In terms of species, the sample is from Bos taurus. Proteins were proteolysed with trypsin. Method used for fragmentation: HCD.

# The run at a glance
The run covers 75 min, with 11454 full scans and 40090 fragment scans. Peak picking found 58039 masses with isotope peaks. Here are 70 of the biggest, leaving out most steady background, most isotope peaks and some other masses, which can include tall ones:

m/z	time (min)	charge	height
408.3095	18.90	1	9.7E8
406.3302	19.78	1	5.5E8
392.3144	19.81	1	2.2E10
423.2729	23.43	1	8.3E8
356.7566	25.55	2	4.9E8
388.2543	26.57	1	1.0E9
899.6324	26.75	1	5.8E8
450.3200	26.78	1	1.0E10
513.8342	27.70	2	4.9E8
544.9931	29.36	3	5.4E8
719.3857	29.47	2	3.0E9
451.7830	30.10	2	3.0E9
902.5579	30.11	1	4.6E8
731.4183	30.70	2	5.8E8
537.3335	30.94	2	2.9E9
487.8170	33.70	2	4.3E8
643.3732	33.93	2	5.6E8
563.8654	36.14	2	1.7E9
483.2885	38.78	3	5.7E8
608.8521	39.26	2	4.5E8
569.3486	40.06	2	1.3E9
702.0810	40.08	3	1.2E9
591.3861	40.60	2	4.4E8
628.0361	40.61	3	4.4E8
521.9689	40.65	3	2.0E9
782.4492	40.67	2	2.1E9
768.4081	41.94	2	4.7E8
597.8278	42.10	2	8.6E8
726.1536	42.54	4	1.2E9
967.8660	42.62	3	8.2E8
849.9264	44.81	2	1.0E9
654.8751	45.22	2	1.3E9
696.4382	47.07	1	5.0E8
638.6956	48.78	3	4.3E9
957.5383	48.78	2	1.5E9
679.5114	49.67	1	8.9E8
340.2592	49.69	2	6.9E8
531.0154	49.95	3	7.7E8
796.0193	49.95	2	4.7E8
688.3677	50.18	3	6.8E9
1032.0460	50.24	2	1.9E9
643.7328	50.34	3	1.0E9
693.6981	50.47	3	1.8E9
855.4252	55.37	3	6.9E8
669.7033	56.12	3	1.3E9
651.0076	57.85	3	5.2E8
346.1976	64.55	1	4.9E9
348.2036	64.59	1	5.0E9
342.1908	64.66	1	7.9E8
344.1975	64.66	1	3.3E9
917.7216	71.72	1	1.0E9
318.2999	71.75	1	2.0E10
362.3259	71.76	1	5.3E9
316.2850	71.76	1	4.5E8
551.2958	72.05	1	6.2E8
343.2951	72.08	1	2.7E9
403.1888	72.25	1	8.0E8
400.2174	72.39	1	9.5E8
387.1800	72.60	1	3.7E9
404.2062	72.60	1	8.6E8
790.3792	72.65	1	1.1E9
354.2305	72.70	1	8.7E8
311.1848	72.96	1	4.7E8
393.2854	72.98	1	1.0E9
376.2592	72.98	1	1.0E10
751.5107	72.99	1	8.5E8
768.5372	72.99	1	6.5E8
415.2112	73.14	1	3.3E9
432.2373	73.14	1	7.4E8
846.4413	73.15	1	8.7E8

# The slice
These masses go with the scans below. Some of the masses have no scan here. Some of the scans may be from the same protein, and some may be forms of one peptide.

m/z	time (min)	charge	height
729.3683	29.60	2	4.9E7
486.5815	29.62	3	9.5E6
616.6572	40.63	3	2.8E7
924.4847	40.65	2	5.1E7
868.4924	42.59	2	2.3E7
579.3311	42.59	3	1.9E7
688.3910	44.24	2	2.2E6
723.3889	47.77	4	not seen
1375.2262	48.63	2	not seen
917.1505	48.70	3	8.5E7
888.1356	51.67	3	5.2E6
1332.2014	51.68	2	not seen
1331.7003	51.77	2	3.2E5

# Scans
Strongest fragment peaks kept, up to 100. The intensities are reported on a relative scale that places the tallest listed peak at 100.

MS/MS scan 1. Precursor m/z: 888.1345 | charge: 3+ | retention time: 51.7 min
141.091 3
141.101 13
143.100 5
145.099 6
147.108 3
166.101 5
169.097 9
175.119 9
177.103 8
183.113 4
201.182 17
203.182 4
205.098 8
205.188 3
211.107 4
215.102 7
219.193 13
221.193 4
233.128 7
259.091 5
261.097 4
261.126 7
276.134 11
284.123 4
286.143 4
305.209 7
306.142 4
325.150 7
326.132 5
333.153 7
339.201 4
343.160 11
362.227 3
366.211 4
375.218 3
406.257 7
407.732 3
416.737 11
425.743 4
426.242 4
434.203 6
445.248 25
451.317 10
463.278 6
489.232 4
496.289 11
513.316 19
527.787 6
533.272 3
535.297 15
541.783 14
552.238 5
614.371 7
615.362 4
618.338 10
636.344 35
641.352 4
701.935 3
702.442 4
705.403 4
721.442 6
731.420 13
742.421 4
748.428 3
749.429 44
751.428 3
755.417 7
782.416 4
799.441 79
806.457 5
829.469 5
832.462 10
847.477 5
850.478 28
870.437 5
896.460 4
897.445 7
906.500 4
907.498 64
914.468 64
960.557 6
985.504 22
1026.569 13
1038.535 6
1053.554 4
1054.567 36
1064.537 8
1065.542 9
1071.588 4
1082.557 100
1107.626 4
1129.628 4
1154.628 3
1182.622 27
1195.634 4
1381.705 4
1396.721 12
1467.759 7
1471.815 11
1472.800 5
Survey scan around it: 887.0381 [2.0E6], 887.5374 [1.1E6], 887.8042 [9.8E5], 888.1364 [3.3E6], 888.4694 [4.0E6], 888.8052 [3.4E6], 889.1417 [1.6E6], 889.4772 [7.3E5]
Match: [+304.2054]-TETITGFQVDAIPAN[+0.9840]GQTPIQR
Assignment confidence: very strong
Fragment matches: internal-PA-CO at 141.101; internal-PA at 169.097; y1 at 175.119; internal-GF-CO at 177.103; internal-GF at 205.098; internal-VD at 215.102; internal-FQ at 276.134; internal-PAN[+0.9840] at 284.123; tag ion at 305.209; internal-TGF at 306.142; internal-GFQ at 333.153; internal-PIQ at 339.201; internal-QVD at 343.160; b1 at 406.257; internal-TGFQ at 434.203; y4-NH3 at 496.289; y4 at 513.316; y10-NH3++ at 533.272; b2 at 535.297; y10++ at 541.783; y5 at 614.371; b3-H2O at 618.338; b3 at 636.344; a4 at 721.442; b4-H2O at 731.420; y6 at 742.421; b4 at 749.429; y7-NH3 at 782.416; y7 at 799.441; b5-H2O at 832.462; b5 at 850.478; y8-H2O at 896.460; y8-NH3 at 897.445; b6 at 907.498; y8 at 914.468; y9 at 985.504; a7 at 1026.569; b7 at 1054.567; y20++ at 1064.537; y10-NH3 at 1065.542; y10 at 1082.557; a8 at 1154.628; b8 at 1182.622; y11 at 1195.634; y13 at 1381.705; b10 at 1396.721; b11 at 1467.759

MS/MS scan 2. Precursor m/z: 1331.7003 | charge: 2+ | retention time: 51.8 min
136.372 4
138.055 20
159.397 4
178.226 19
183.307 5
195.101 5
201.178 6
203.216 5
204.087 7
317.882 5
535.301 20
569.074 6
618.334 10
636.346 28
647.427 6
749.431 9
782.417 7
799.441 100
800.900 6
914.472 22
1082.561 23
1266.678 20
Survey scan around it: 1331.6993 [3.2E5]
Same neutral mass as scan 1, at another charge and at about the same time. Recurring here: scan 1's b2, b3, b4, y7, y8 and y10.
Match: [+304.2054]-TETITGFQVDAIPAN[+0.9840]GQTPIQR
Assignment confidence: strong
Fragment matches: b2 at 535.301; b3-H2O at 618.334; b3 at 636.346; b4 at 749.431; y7-NH3 at 782.417; y7 at 799.441; y8 at 914.472; y10 at 1082.561; y12 at 1266.678

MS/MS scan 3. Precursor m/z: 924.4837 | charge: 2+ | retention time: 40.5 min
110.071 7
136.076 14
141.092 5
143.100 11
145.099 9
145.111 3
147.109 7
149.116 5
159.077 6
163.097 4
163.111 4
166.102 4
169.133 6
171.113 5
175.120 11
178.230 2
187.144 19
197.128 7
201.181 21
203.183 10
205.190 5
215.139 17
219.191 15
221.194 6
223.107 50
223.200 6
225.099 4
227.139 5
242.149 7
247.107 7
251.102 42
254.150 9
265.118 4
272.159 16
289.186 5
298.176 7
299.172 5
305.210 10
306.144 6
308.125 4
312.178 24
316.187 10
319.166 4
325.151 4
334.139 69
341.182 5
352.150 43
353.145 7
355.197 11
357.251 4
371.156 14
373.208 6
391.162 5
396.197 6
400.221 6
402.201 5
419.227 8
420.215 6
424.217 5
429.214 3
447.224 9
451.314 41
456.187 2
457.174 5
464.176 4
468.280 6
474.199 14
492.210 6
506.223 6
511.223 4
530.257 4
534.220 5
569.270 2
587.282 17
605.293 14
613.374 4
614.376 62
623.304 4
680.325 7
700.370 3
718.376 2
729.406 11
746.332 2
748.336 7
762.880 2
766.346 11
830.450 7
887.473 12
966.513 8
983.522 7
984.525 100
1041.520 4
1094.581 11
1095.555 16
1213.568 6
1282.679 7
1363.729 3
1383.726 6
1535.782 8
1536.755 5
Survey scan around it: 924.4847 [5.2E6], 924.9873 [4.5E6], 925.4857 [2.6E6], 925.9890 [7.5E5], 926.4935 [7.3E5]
Match: SYTITGLQPGTDYK[+304.2054]
Assignment confidence: very strong
Fragment matches: imm. Y at 136.076; internal-TG at 159.077; internal-GL at 171.113; internal-TI-CO at 187.144; internal-TI-H2O at 197.128; internal-TI at 215.139; a2 at 223.107; internal-LQ at 242.149; internal-YT-H2O at 247.107; b2 at 251.102; internal-ITG-H2O at 254.150; internal-YT at 265.118; internal-ITG at 272.159; internal-TIT-H2O at 298.176; internal-GLQ at 299.172; tag ion at 305.210; internal-TIT at 316.187; b3-H2O at 334.139; b3 at 352.150; internal-PGTD at 371.156; internal-TITG at 373.208; b4-H2O at 447.224; y1 at 451.314; internal-PGTDY at 534.220; b6-H2O at 605.293; y2 at 614.376; b6 at 623.304; b7-H2O at 718.376; y3 at 729.406; y4 at 830.450; y5 at 887.473; y6-H2O at 966.513; y6 at 984.525; y7-H2O at 1094.581; y7-NH3 at 1095.555; y9 at 1282.679; y10 at 1383.726

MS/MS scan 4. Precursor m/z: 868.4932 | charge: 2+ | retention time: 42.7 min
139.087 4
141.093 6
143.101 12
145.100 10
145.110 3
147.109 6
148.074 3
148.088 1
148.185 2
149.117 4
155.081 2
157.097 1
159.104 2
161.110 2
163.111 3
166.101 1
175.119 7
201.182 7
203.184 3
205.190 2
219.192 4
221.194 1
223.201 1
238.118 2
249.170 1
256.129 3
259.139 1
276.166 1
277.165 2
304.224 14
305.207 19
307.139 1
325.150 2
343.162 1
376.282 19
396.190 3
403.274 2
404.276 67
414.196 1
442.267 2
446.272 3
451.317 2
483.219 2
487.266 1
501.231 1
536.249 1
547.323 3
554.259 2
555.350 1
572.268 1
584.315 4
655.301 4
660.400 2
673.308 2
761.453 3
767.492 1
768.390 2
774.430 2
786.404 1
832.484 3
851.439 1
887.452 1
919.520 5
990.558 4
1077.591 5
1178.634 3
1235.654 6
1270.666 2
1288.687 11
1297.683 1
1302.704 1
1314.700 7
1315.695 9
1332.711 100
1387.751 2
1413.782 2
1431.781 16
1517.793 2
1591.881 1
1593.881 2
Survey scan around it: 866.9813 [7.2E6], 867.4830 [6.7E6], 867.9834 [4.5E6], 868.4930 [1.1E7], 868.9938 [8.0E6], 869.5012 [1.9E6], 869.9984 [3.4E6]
Match: [+304.2054]-VPGTSASATLTGLTR
Assignment confidence: very strong
Fragment matches: internal-PG at 155.081; y1 at 175.119; internal-PGT-H2O at 238.118; internal-PGT at 256.129; y2-NH3 at 259.139; y2 at 276.166; internal-PGTS at 343.162; a1 at 376.282; b1 at 404.276; internal-PGTSA at 414.196; y4 at 446.272; y10-NH3++ at 487.266; internal-PGTSAS at 501.231; y5 at 547.323; y6 at 660.400; y7 at 761.453; y8 at 832.484; y9 at 919.520; y10 at 990.558; y11 at 1077.591; y12 at 1178.634; y13 at 1235.654; y14-H2O at 1314.700; y14-NH3 at 1315.695; y14 at 1332.711

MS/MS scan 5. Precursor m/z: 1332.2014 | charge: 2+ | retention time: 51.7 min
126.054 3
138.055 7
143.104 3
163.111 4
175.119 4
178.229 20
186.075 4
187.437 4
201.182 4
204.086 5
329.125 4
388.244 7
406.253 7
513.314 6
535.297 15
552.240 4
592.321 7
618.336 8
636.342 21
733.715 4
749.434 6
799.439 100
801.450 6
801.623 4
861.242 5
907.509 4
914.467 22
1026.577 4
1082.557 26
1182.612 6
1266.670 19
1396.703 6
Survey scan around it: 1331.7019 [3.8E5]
Match: [+304.2054]-TETITGFQVDAIPAN[+0.9840]GQTPIQR picked at isotope +1
Assignment confidence: strong
Fragment matches: y1 at 175.119; b1 at 406.253; y4 at 513.314; b2 at 535.297; b3-H2O at 618.336; b3 at 636.342; b4 at 749.434; y7 at 799.439; b6 at 907.509; y8 at 914.467; y10 at 1082.557; b8 at 1182.612; y12 at 1266.670; b10 at 1396.703

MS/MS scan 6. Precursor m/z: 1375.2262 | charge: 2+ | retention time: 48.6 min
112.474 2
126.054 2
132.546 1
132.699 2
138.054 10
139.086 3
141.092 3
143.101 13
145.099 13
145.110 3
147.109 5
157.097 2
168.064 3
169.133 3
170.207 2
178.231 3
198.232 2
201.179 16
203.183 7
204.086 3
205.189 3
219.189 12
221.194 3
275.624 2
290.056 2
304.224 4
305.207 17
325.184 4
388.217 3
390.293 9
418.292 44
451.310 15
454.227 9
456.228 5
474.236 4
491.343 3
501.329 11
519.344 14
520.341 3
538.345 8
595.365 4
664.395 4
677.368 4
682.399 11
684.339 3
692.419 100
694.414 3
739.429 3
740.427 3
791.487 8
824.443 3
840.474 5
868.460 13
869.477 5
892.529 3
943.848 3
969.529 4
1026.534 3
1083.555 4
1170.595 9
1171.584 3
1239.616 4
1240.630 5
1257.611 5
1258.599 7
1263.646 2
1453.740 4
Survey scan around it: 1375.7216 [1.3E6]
Match: [+304.2054]-ITYGETGGSSPVQEFTVPGSK[+304.2054]
Assignment confidence: very strong
Fragment matches: internal-PVQ at 325.184; a1 at 390.293; b1 at 418.292; y1 at 451.310; internal-PVQE at 454.227; a2 at 491.343; b2-H2O at 501.329; b2 at 519.344; y2-H2O at 520.341; y2 at 538.345; y3 at 595.365; b3-H2O at 664.395; b3 at 682.399; y4 at 692.419; b4 at 739.429; y5 at 791.487; a5 at 840.474; b5 at 868.460; y6 at 892.529; b6 at 969.529; b7 at 1026.534; b8 at 1083.555; b9 at 1170.595; b10-H2O at 1239.616; b10-H2O M+1 at 1240.630; b10 at 1257.611; b12 at 1453.740

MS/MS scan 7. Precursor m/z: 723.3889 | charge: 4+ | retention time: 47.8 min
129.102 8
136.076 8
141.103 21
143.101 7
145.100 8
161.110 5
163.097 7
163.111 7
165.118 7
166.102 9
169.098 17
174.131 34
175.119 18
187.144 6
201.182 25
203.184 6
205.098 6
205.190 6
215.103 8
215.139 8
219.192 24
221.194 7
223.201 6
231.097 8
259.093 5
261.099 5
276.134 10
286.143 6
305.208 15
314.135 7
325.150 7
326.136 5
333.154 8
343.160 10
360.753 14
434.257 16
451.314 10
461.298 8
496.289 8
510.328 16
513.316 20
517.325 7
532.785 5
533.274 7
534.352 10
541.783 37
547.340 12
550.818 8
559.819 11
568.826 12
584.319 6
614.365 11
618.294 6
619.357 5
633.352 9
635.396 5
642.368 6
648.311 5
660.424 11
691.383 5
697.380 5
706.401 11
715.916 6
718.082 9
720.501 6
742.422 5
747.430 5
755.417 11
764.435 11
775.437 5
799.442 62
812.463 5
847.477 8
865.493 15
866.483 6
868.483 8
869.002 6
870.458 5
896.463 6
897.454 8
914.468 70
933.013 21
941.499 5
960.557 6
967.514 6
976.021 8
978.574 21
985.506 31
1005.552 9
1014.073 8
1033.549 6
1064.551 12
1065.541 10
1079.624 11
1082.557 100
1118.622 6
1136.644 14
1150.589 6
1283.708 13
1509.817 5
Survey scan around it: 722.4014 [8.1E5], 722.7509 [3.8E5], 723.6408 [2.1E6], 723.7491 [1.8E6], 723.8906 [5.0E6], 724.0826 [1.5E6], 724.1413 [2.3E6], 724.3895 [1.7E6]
Against scan 1, the neutral mass is about 228.14 Da heavier. Shared peaks include that scan's y1, y4, y5, y6 and y7.
Match: TK[+304.2054]TETITGFQVDAIPANGQTPIQR
Assignment confidence: very strong
Fragment matches: y1 at 175.119; internal-GFQ at 333.154; internal-QVD at 343.160; y4-NH3 at 496.289; y4 at 513.316; b2-NH3 at 517.325; y10-NH3++ at 532.785; b2 at 534.352; b8-H2O++ at 559.819; b8++ at 568.826; y5 at 614.365; y12++ at 633.352; b3 at 635.396; b9++ at 642.368; b10-H2O++ at 697.380; b10++ at 706.401; y6 at 742.422; b4-NH3 at 747.430; b4 at 764.435; y7 at 799.442; b5-H2O at 847.477; b5 at 865.493; y8-NH3 at 896.463; y17-H2O++ at 897.454; b6-H2O at 960.557; b6 at 978.574; y10-NH3 at 1064.551; b7 at 1079.624; b8-H2O at 1118.622; b8 at 1136.644; b9 at 1283.708

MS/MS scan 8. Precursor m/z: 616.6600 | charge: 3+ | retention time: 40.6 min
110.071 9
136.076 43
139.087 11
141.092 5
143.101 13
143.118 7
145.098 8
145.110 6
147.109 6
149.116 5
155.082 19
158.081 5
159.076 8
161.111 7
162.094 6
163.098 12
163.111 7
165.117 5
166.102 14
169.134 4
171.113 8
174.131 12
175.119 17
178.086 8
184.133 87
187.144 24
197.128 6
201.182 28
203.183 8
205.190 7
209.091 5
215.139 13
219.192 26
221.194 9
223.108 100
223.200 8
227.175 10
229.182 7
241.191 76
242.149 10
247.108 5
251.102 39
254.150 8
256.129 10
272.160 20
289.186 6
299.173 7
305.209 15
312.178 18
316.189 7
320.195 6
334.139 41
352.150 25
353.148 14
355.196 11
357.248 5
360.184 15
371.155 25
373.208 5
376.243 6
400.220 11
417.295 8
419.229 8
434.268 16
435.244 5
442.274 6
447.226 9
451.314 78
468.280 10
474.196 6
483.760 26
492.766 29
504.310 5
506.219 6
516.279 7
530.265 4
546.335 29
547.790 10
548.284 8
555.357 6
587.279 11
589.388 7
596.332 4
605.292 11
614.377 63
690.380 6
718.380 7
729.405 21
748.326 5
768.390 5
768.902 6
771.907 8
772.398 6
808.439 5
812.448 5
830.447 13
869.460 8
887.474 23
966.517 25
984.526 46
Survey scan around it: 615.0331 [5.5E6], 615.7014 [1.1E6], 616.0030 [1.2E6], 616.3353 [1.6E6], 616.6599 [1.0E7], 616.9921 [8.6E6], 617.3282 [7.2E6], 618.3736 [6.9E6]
The same neutral mass as scan 3, in a different charge state and at about the same time. The peaks in common include scan 3's b2, b3, y1, y2, y3, y4, y5 and y6.
Match: SYTITGLQPGTDYK[+304.2054]
Assignment confidence: very strong
Fragment matches: imm. Y at 136.076; internal-GL-CO at 143.118; internal-PG at 155.082; internal-TG at 159.076; internal-GL at 171.113; internal-TI-CO at 187.144; internal-TI-H2O at 197.128; internal-TI at 215.139; a2 at 223.108; internal-LQ at 242.149; b2 at 251.102; internal-ITG-H2O at 254.150; internal-PGT at 256.129; internal-ITG at 272.160; tag ion at 305.209; b3-H2O at 334.139; b3 at 352.150; internal-PGTD at 371.155; internal-TITG at 373.208; internal-TGLQ at 400.220; b4-H2O at 447.226; y1 at 451.314; y6-H2O++ at 483.760; y6++ at 492.766; y7-H2O++ at 547.790; y7-NH3++ at 548.284; b6-H2O at 605.292; y2 at 614.377; b7-H2O at 718.380; y3 at 729.405; y4-H2O at 812.448; y4 at 830.447; y5-H2O at 869.460; y5 at 887.474; y6-H2O at 966.517; y6 at 984.526

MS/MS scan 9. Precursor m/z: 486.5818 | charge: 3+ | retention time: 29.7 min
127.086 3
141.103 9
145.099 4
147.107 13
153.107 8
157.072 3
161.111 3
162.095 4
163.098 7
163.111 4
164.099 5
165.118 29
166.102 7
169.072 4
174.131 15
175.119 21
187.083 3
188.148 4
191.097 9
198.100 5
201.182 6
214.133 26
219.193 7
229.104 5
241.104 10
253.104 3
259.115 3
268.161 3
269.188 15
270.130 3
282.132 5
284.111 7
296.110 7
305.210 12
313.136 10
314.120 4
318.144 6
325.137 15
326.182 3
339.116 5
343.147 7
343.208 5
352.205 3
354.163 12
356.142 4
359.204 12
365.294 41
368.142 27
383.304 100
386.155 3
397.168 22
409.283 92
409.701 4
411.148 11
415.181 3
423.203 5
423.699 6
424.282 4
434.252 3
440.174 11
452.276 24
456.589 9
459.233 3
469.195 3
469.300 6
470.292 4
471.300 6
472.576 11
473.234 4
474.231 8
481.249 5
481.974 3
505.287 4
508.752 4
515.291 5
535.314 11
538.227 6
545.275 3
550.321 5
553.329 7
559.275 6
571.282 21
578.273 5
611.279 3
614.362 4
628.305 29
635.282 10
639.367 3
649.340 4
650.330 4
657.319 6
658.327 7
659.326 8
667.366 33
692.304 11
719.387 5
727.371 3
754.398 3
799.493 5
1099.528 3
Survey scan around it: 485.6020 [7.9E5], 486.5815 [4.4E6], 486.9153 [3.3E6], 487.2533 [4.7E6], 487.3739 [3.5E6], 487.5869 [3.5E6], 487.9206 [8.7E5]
Match: [+304.2054]-FTNVGPDTM[+15.9949]R
Assignment confidence: strong
Fragment matches: y1 at 175.119; tag ion at 305.210; y5++ at 318.144; y3-CH4SO at 359.204; y3 at 423.203; a1 at 424.282; b1 at 452.276; y4-CH4SO at 474.231; b2-H2O at 535.314; y4 at 538.227; b2 at 553.329; y5-CH4SO at 571.282; y6-CH4SO at 628.305; y5 at 635.282; b3 at 667.366; y6 at 692.304; y7-CH4SO at 727.371

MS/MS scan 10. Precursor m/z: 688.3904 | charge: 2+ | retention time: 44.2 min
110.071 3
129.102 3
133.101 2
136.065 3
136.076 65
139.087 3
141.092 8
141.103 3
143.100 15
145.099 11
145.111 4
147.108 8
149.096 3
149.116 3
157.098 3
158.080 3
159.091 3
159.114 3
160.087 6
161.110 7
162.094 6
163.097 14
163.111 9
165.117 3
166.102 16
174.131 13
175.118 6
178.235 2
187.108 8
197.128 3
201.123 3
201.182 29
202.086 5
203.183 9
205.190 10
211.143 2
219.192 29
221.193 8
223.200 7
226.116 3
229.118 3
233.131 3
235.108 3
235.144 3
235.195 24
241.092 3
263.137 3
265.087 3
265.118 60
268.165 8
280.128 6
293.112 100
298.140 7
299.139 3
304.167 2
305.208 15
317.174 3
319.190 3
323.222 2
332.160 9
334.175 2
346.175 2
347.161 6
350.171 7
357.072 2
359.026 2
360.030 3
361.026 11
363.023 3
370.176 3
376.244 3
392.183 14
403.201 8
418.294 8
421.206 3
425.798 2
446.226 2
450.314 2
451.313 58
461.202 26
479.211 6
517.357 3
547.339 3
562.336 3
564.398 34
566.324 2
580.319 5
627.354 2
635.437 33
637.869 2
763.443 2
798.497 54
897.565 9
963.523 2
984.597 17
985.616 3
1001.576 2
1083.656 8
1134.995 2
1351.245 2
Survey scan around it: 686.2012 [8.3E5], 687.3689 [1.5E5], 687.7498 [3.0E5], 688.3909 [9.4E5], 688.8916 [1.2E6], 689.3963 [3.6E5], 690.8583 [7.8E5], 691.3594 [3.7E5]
Match: YEVSVYALK[+304.2054]
Assignment confidence: very strong
Fragment matches: imm. Y at 136.076; internal-VS at 187.108; internal-EV-CO at 201.123; internal-EV at 229.118; internal-YA at 235.108; internal-VY-CO at 235.144; internal-VY at 263.137; a2 at 265.118; b2 at 293.112; tag ion at 305.208; internal-SVY-H2O at 332.160; internal-VYA at 334.175; internal-SVY at 350.171; b3 at 392.183; internal-SVYA at 421.206; y1 at 451.313; b4-H2O at 461.202; b4 at 479.211; y2 at 564.398; y3 at 635.437; y4 at 798.497; y5 at 897.565; y6 at 984.597; y7 at 1083.656

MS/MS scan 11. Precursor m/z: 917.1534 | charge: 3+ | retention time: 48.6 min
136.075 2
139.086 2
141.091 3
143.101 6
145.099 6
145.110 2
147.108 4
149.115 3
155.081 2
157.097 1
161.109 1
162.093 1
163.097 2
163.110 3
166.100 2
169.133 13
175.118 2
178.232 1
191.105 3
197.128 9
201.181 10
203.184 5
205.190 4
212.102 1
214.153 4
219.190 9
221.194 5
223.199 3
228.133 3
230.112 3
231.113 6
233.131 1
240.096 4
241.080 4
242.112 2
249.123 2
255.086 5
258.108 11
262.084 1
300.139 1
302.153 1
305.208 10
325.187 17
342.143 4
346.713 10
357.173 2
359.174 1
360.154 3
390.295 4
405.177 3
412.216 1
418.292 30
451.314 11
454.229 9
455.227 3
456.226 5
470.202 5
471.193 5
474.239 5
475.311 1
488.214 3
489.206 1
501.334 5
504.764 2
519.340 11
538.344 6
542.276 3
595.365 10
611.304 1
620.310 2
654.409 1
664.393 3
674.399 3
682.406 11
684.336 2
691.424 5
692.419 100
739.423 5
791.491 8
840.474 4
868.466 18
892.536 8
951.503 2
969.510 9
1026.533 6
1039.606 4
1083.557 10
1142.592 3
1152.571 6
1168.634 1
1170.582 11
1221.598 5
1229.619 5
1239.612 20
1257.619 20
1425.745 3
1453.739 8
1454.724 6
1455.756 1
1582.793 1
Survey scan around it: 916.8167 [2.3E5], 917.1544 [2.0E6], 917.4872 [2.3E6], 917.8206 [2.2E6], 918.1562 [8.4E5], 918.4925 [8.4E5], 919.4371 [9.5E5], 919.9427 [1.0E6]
Same neutral mass as scan 6, at another charge and at about the same time. Shared peaks include that scan's b10, b12, y1, y2, y3, y4, y5 and y6.
Match: [+304.2054]-ITYGETGGSSPVQEFTVPGSK[+304.2054]
Assignment confidence: very strong
Fragment matches: imm. Y at 136.075; internal-PG at 155.081; internal-PV-CO at 169.133; internal-PV at 197.128; internal-VQ at 228.133; internal-QE-CO at 230.112; internal-FT-H2O at 231.113; internal-QE-H2O at 240.096; internal-PGS at 242.112; internal-FT at 249.123; internal-QE at 258.108; tag ion at 305.208; internal-PVQ at 325.187; y4++ at 346.713; internal-VQE at 357.173; a1 at 390.295; internal-QEF at 405.177; internal-SPVQ at 412.216; b1 at 418.292; y1 at 451.314; internal-PVQE at 454.229; b2-H2O at 501.334; b2 at 519.340; y2 at 538.344; y3 at 595.365; a3 at 654.409; b3-H2O at 664.393; y4-H2O at 674.399; b3 at 682.406; y4 at 692.419; b4 at 739.423; y5 at 791.491; a5 at 840.474; b5 at 868.466; y6 at 892.536; b6-H2O at 951.503; b6 at 969.510; b7 at 1026.533; y7 at 1039.606; b8 at 1083.557; a9 at 1142.592; b9-H2O at 1152.571; y8 at 1168.634; b9 at 1170.582; a10 at 1229.619; b10-H2O at 1239.612; b10 at 1257.619; a12 at 1425.745; b12 at 1453.739

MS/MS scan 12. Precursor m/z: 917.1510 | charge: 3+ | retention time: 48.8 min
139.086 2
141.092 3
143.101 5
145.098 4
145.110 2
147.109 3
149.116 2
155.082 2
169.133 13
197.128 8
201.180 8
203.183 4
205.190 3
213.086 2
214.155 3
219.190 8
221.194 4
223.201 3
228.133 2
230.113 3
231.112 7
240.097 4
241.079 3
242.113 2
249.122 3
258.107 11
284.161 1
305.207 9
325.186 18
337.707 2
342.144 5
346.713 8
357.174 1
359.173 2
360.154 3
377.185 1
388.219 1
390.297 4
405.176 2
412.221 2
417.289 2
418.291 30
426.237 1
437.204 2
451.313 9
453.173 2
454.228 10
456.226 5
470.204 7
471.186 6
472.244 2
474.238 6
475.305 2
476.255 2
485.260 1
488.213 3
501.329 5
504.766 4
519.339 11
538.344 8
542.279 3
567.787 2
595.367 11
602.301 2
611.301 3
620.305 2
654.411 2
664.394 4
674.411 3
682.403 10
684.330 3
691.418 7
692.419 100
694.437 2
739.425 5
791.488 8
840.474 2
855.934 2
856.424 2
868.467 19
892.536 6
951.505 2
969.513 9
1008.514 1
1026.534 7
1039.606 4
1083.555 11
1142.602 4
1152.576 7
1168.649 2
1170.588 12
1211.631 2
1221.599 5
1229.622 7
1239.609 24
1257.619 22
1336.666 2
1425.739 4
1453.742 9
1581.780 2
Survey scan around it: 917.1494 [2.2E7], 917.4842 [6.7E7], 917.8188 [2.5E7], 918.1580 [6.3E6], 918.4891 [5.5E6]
Same neutral mass as scan 6, at another charge and at about the same time. Shared peaks include that scan's b10, b12, y1, y2, y3, y4, y5 and y6.
Match: [+304.2054]-ITYGETGGSSPVQEFTVPGSK[+304.2054]
Assignment confidence: very strong
Fragment matches: internal-PG at 155.082; internal-PV-CO at 169.133; internal-PV at 197.128; internal-VQ at 228.133; internal-QE-CO at 230.113; internal-FT-H2O at 231.112; internal-QE-H2O at 240.097; internal-PGS at 242.113; internal-FT at 249.122; internal-QE at 258.107; internal-SPV at 284.161; internal-PVQ at 325.186; y4-H2O++ at 337.707; y4++ at 346.713; internal-VQE at 357.174; a1 at 390.297; internal-QEF at 405.176; b1 at 418.291; y1 at 451.313; internal-PVQE at 454.228; b2-H2O at 501.329; b2 at 519.339; y2 at 538.344; y3 at 595.367; a3 at 654.411; b3-H2O at 664.394; y4-H2O at 674.411; b3 at 682.403; y4 at 692.419; b4 at 739.425; y5 at 791.488; a5 at 840.474; b5 at 868.467; y6 at 892.536; b6-H2O at 951.505; b6 at 969.513; b7 at 1026.534; y7 at 1039.606; b8 at 1083.555; b9-H2O at 1152.576; y8 at 1168.649; b9 at 1170.588; a10 at 1229.622; b10-H2O at 1239.609; b10 at 1257.619; b11-H2O at 1336.666; a12 at 1425.739; b12 at 1453.742

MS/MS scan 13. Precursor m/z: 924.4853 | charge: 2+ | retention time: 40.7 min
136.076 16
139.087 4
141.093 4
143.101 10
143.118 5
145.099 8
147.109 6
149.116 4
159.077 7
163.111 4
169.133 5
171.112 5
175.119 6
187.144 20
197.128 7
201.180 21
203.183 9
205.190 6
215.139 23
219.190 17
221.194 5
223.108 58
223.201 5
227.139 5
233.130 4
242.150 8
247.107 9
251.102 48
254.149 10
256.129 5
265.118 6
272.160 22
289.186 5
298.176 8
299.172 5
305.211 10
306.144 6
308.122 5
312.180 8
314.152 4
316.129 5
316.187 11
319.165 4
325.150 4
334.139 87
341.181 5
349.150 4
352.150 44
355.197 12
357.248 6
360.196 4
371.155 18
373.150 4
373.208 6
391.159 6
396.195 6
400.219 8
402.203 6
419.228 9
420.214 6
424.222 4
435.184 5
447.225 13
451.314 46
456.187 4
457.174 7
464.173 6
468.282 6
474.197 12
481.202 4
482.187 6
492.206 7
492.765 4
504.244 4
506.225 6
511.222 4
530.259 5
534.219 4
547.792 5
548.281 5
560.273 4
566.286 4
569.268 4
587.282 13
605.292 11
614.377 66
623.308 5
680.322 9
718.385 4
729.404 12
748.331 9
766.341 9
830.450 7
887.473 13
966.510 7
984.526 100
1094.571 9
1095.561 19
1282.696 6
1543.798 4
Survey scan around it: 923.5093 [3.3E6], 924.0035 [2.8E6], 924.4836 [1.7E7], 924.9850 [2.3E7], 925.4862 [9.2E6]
The same neutral mass as scan 8, in a different charge state and at about the same time. Shared peaks include that scan's b2, b3, y1, y2, y3, y4, y5 and y6.
Match: SYTITGLQPGTDYK[+304.2054]
Assignment confidence: very strong
Fragment matches: imm. Y at 136.076; internal-GL-CO at 143.118; internal-TG at 159.077; internal-GL at 171.112; internal-TI-CO at 187.144; internal-TI-H2O at 197.128; internal-TI at 215.139; a2 at 223.108; internal-LQ at 242.150; internal-YT-H2O at 247.107; b2 at 251.102; internal-ITG-H2O at 254.149; internal-PGT at 256.129; internal-YT at 265.118; internal-ITG at 272.160; internal-TIT-H2O at 298.176; internal-GLQ at 299.172; tag ion at 305.211; internal-TIT at 316.187; b3-H2O at 334.139; b3 at 352.150; internal-PGTD at 371.155; internal-TITG at 373.208; internal-TGLQ at 400.219; b4-H2O at 447.225; y1 at 451.314; internal-PGTDY at 534.219; y7-H2O++ at 547.792; b5-H2O at 548.281; b5 at 566.286; b6-H2O at 605.292; y2 at 614.377; b6 at 623.308; b7-H2O at 718.385; y3 at 729.404; y4 at 830.450; y5 at 887.473; y6-H2O at 966.510; y6 at 984.526; y7-H2O at 1094.571; y7-NH3 at 1095.561; y9 at 1282.696

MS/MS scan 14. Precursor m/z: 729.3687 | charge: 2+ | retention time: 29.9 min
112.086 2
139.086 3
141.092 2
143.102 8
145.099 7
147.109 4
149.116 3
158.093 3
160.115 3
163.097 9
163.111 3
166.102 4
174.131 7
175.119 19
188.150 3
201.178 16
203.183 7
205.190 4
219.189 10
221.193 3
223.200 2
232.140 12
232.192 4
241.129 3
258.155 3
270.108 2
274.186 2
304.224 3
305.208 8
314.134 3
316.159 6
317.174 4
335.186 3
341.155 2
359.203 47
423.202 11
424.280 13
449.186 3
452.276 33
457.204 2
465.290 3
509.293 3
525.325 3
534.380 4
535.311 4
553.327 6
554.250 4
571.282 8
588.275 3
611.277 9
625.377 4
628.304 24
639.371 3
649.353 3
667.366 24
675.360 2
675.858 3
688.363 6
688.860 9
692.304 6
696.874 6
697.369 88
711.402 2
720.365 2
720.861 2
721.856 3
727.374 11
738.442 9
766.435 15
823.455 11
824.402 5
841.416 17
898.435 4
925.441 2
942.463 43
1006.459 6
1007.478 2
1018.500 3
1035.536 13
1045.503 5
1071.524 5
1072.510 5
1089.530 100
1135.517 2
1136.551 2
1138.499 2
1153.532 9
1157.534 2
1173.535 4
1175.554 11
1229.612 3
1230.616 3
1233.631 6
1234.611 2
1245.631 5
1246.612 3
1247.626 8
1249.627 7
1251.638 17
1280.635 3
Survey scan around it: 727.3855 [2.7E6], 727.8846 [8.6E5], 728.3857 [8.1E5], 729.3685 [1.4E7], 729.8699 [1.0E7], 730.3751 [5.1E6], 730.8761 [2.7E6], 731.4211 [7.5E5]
Same neutral mass as scan 9, in a different charge state and at about the same time. The peaks in common include scan 9's b1, b2, b3, y1, y3 and y6.
Match: [+304.2054]-FTNVGPDTM[+15.9949]R
Assignment confidence: very strong
Fragment matches: imm. R-NH3 at 112.086; y1-NH3 at 158.093; y1 at 175.119; y2-CH4SO at 258.155; internal-GPD at 270.108; internal-PDT at 314.134; y3-CH4SO at 359.203; y3 at 423.202; a1 at 424.280; b1 at 452.276; a2 at 525.325; b2-H2O at 535.311; b2 at 553.327; y5-CH4SO at 571.282; y6-CH4SO at 628.304; a3 at 639.371; b3-H2O at 649.353; b3 at 667.366; y6 at 692.304; precursor-CH4SO++ at 697.369; precursor-H2O++ at 720.365; precursor-NH3++ at 720.861; y7-CH4SO at 727.374; a4 at 738.442; b4 at 766.435; b5 at 823.455; y8-CH4SO at 841.416; y9-CH4SO at 942.463; y9 at 1006.459; b7-NH3 at 1018.500; b7 at 1035.536

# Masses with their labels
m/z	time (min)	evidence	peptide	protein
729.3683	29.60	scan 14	[+304.2054]-FTNVGPDTM[+15.9949]R	FN1
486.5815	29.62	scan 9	[+304.2054]-FTNVGPDTM[+15.9949]R	FN1
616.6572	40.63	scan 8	SYTITGLQPGTDYK[+304.2054]	FN1
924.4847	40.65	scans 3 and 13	SYTITGLQPGTDYK[+304.2054]	FN1
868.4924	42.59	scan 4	[+304.2054]-VPGTSASATLTGLTR	FN1
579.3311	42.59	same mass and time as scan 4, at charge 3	[+304.2054]-VPGTSASATLTGLTR	FN1
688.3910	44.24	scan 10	YEVSVYALK[+304.2054]	FN1
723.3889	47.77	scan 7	TK[+304.2054]TETITGFQVDAIPANGQTPIQR	FN1
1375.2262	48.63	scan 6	[+304.2054]-ITYGETGGSSPVQEFTVPGSK[+304.2054]	FN1
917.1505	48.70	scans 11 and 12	[+304.2054]-ITYGETGGSSPVQEFTVPGSK[+304.2054]	FN1
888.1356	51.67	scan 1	[+304.2054]-TETITGFQVDAIPAN[+0.9840]GQTPIQR	FN1
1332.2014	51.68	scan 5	[+304.2054]-TETITGFQVDAIPAN[+0.9840]GQTPIQR picked at isotope +1	FN1
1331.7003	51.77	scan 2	[+304.2054]-TETITGFQVDAIPAN[+0.9840]GQTPIQR	FN1

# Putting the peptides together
- Scans 1, 2, 3, 4, 5, 6, 7, 8, 9, 10, 11, 12, 13 and 14: 7 peptides of Fibronectin (FN1, P07589, Bos taurus). These scans cover residues 1367-1376, 1572-1592, 1880-1888, 1928-1951, 1959-1972 and 2242-2256 of its 2478 residues.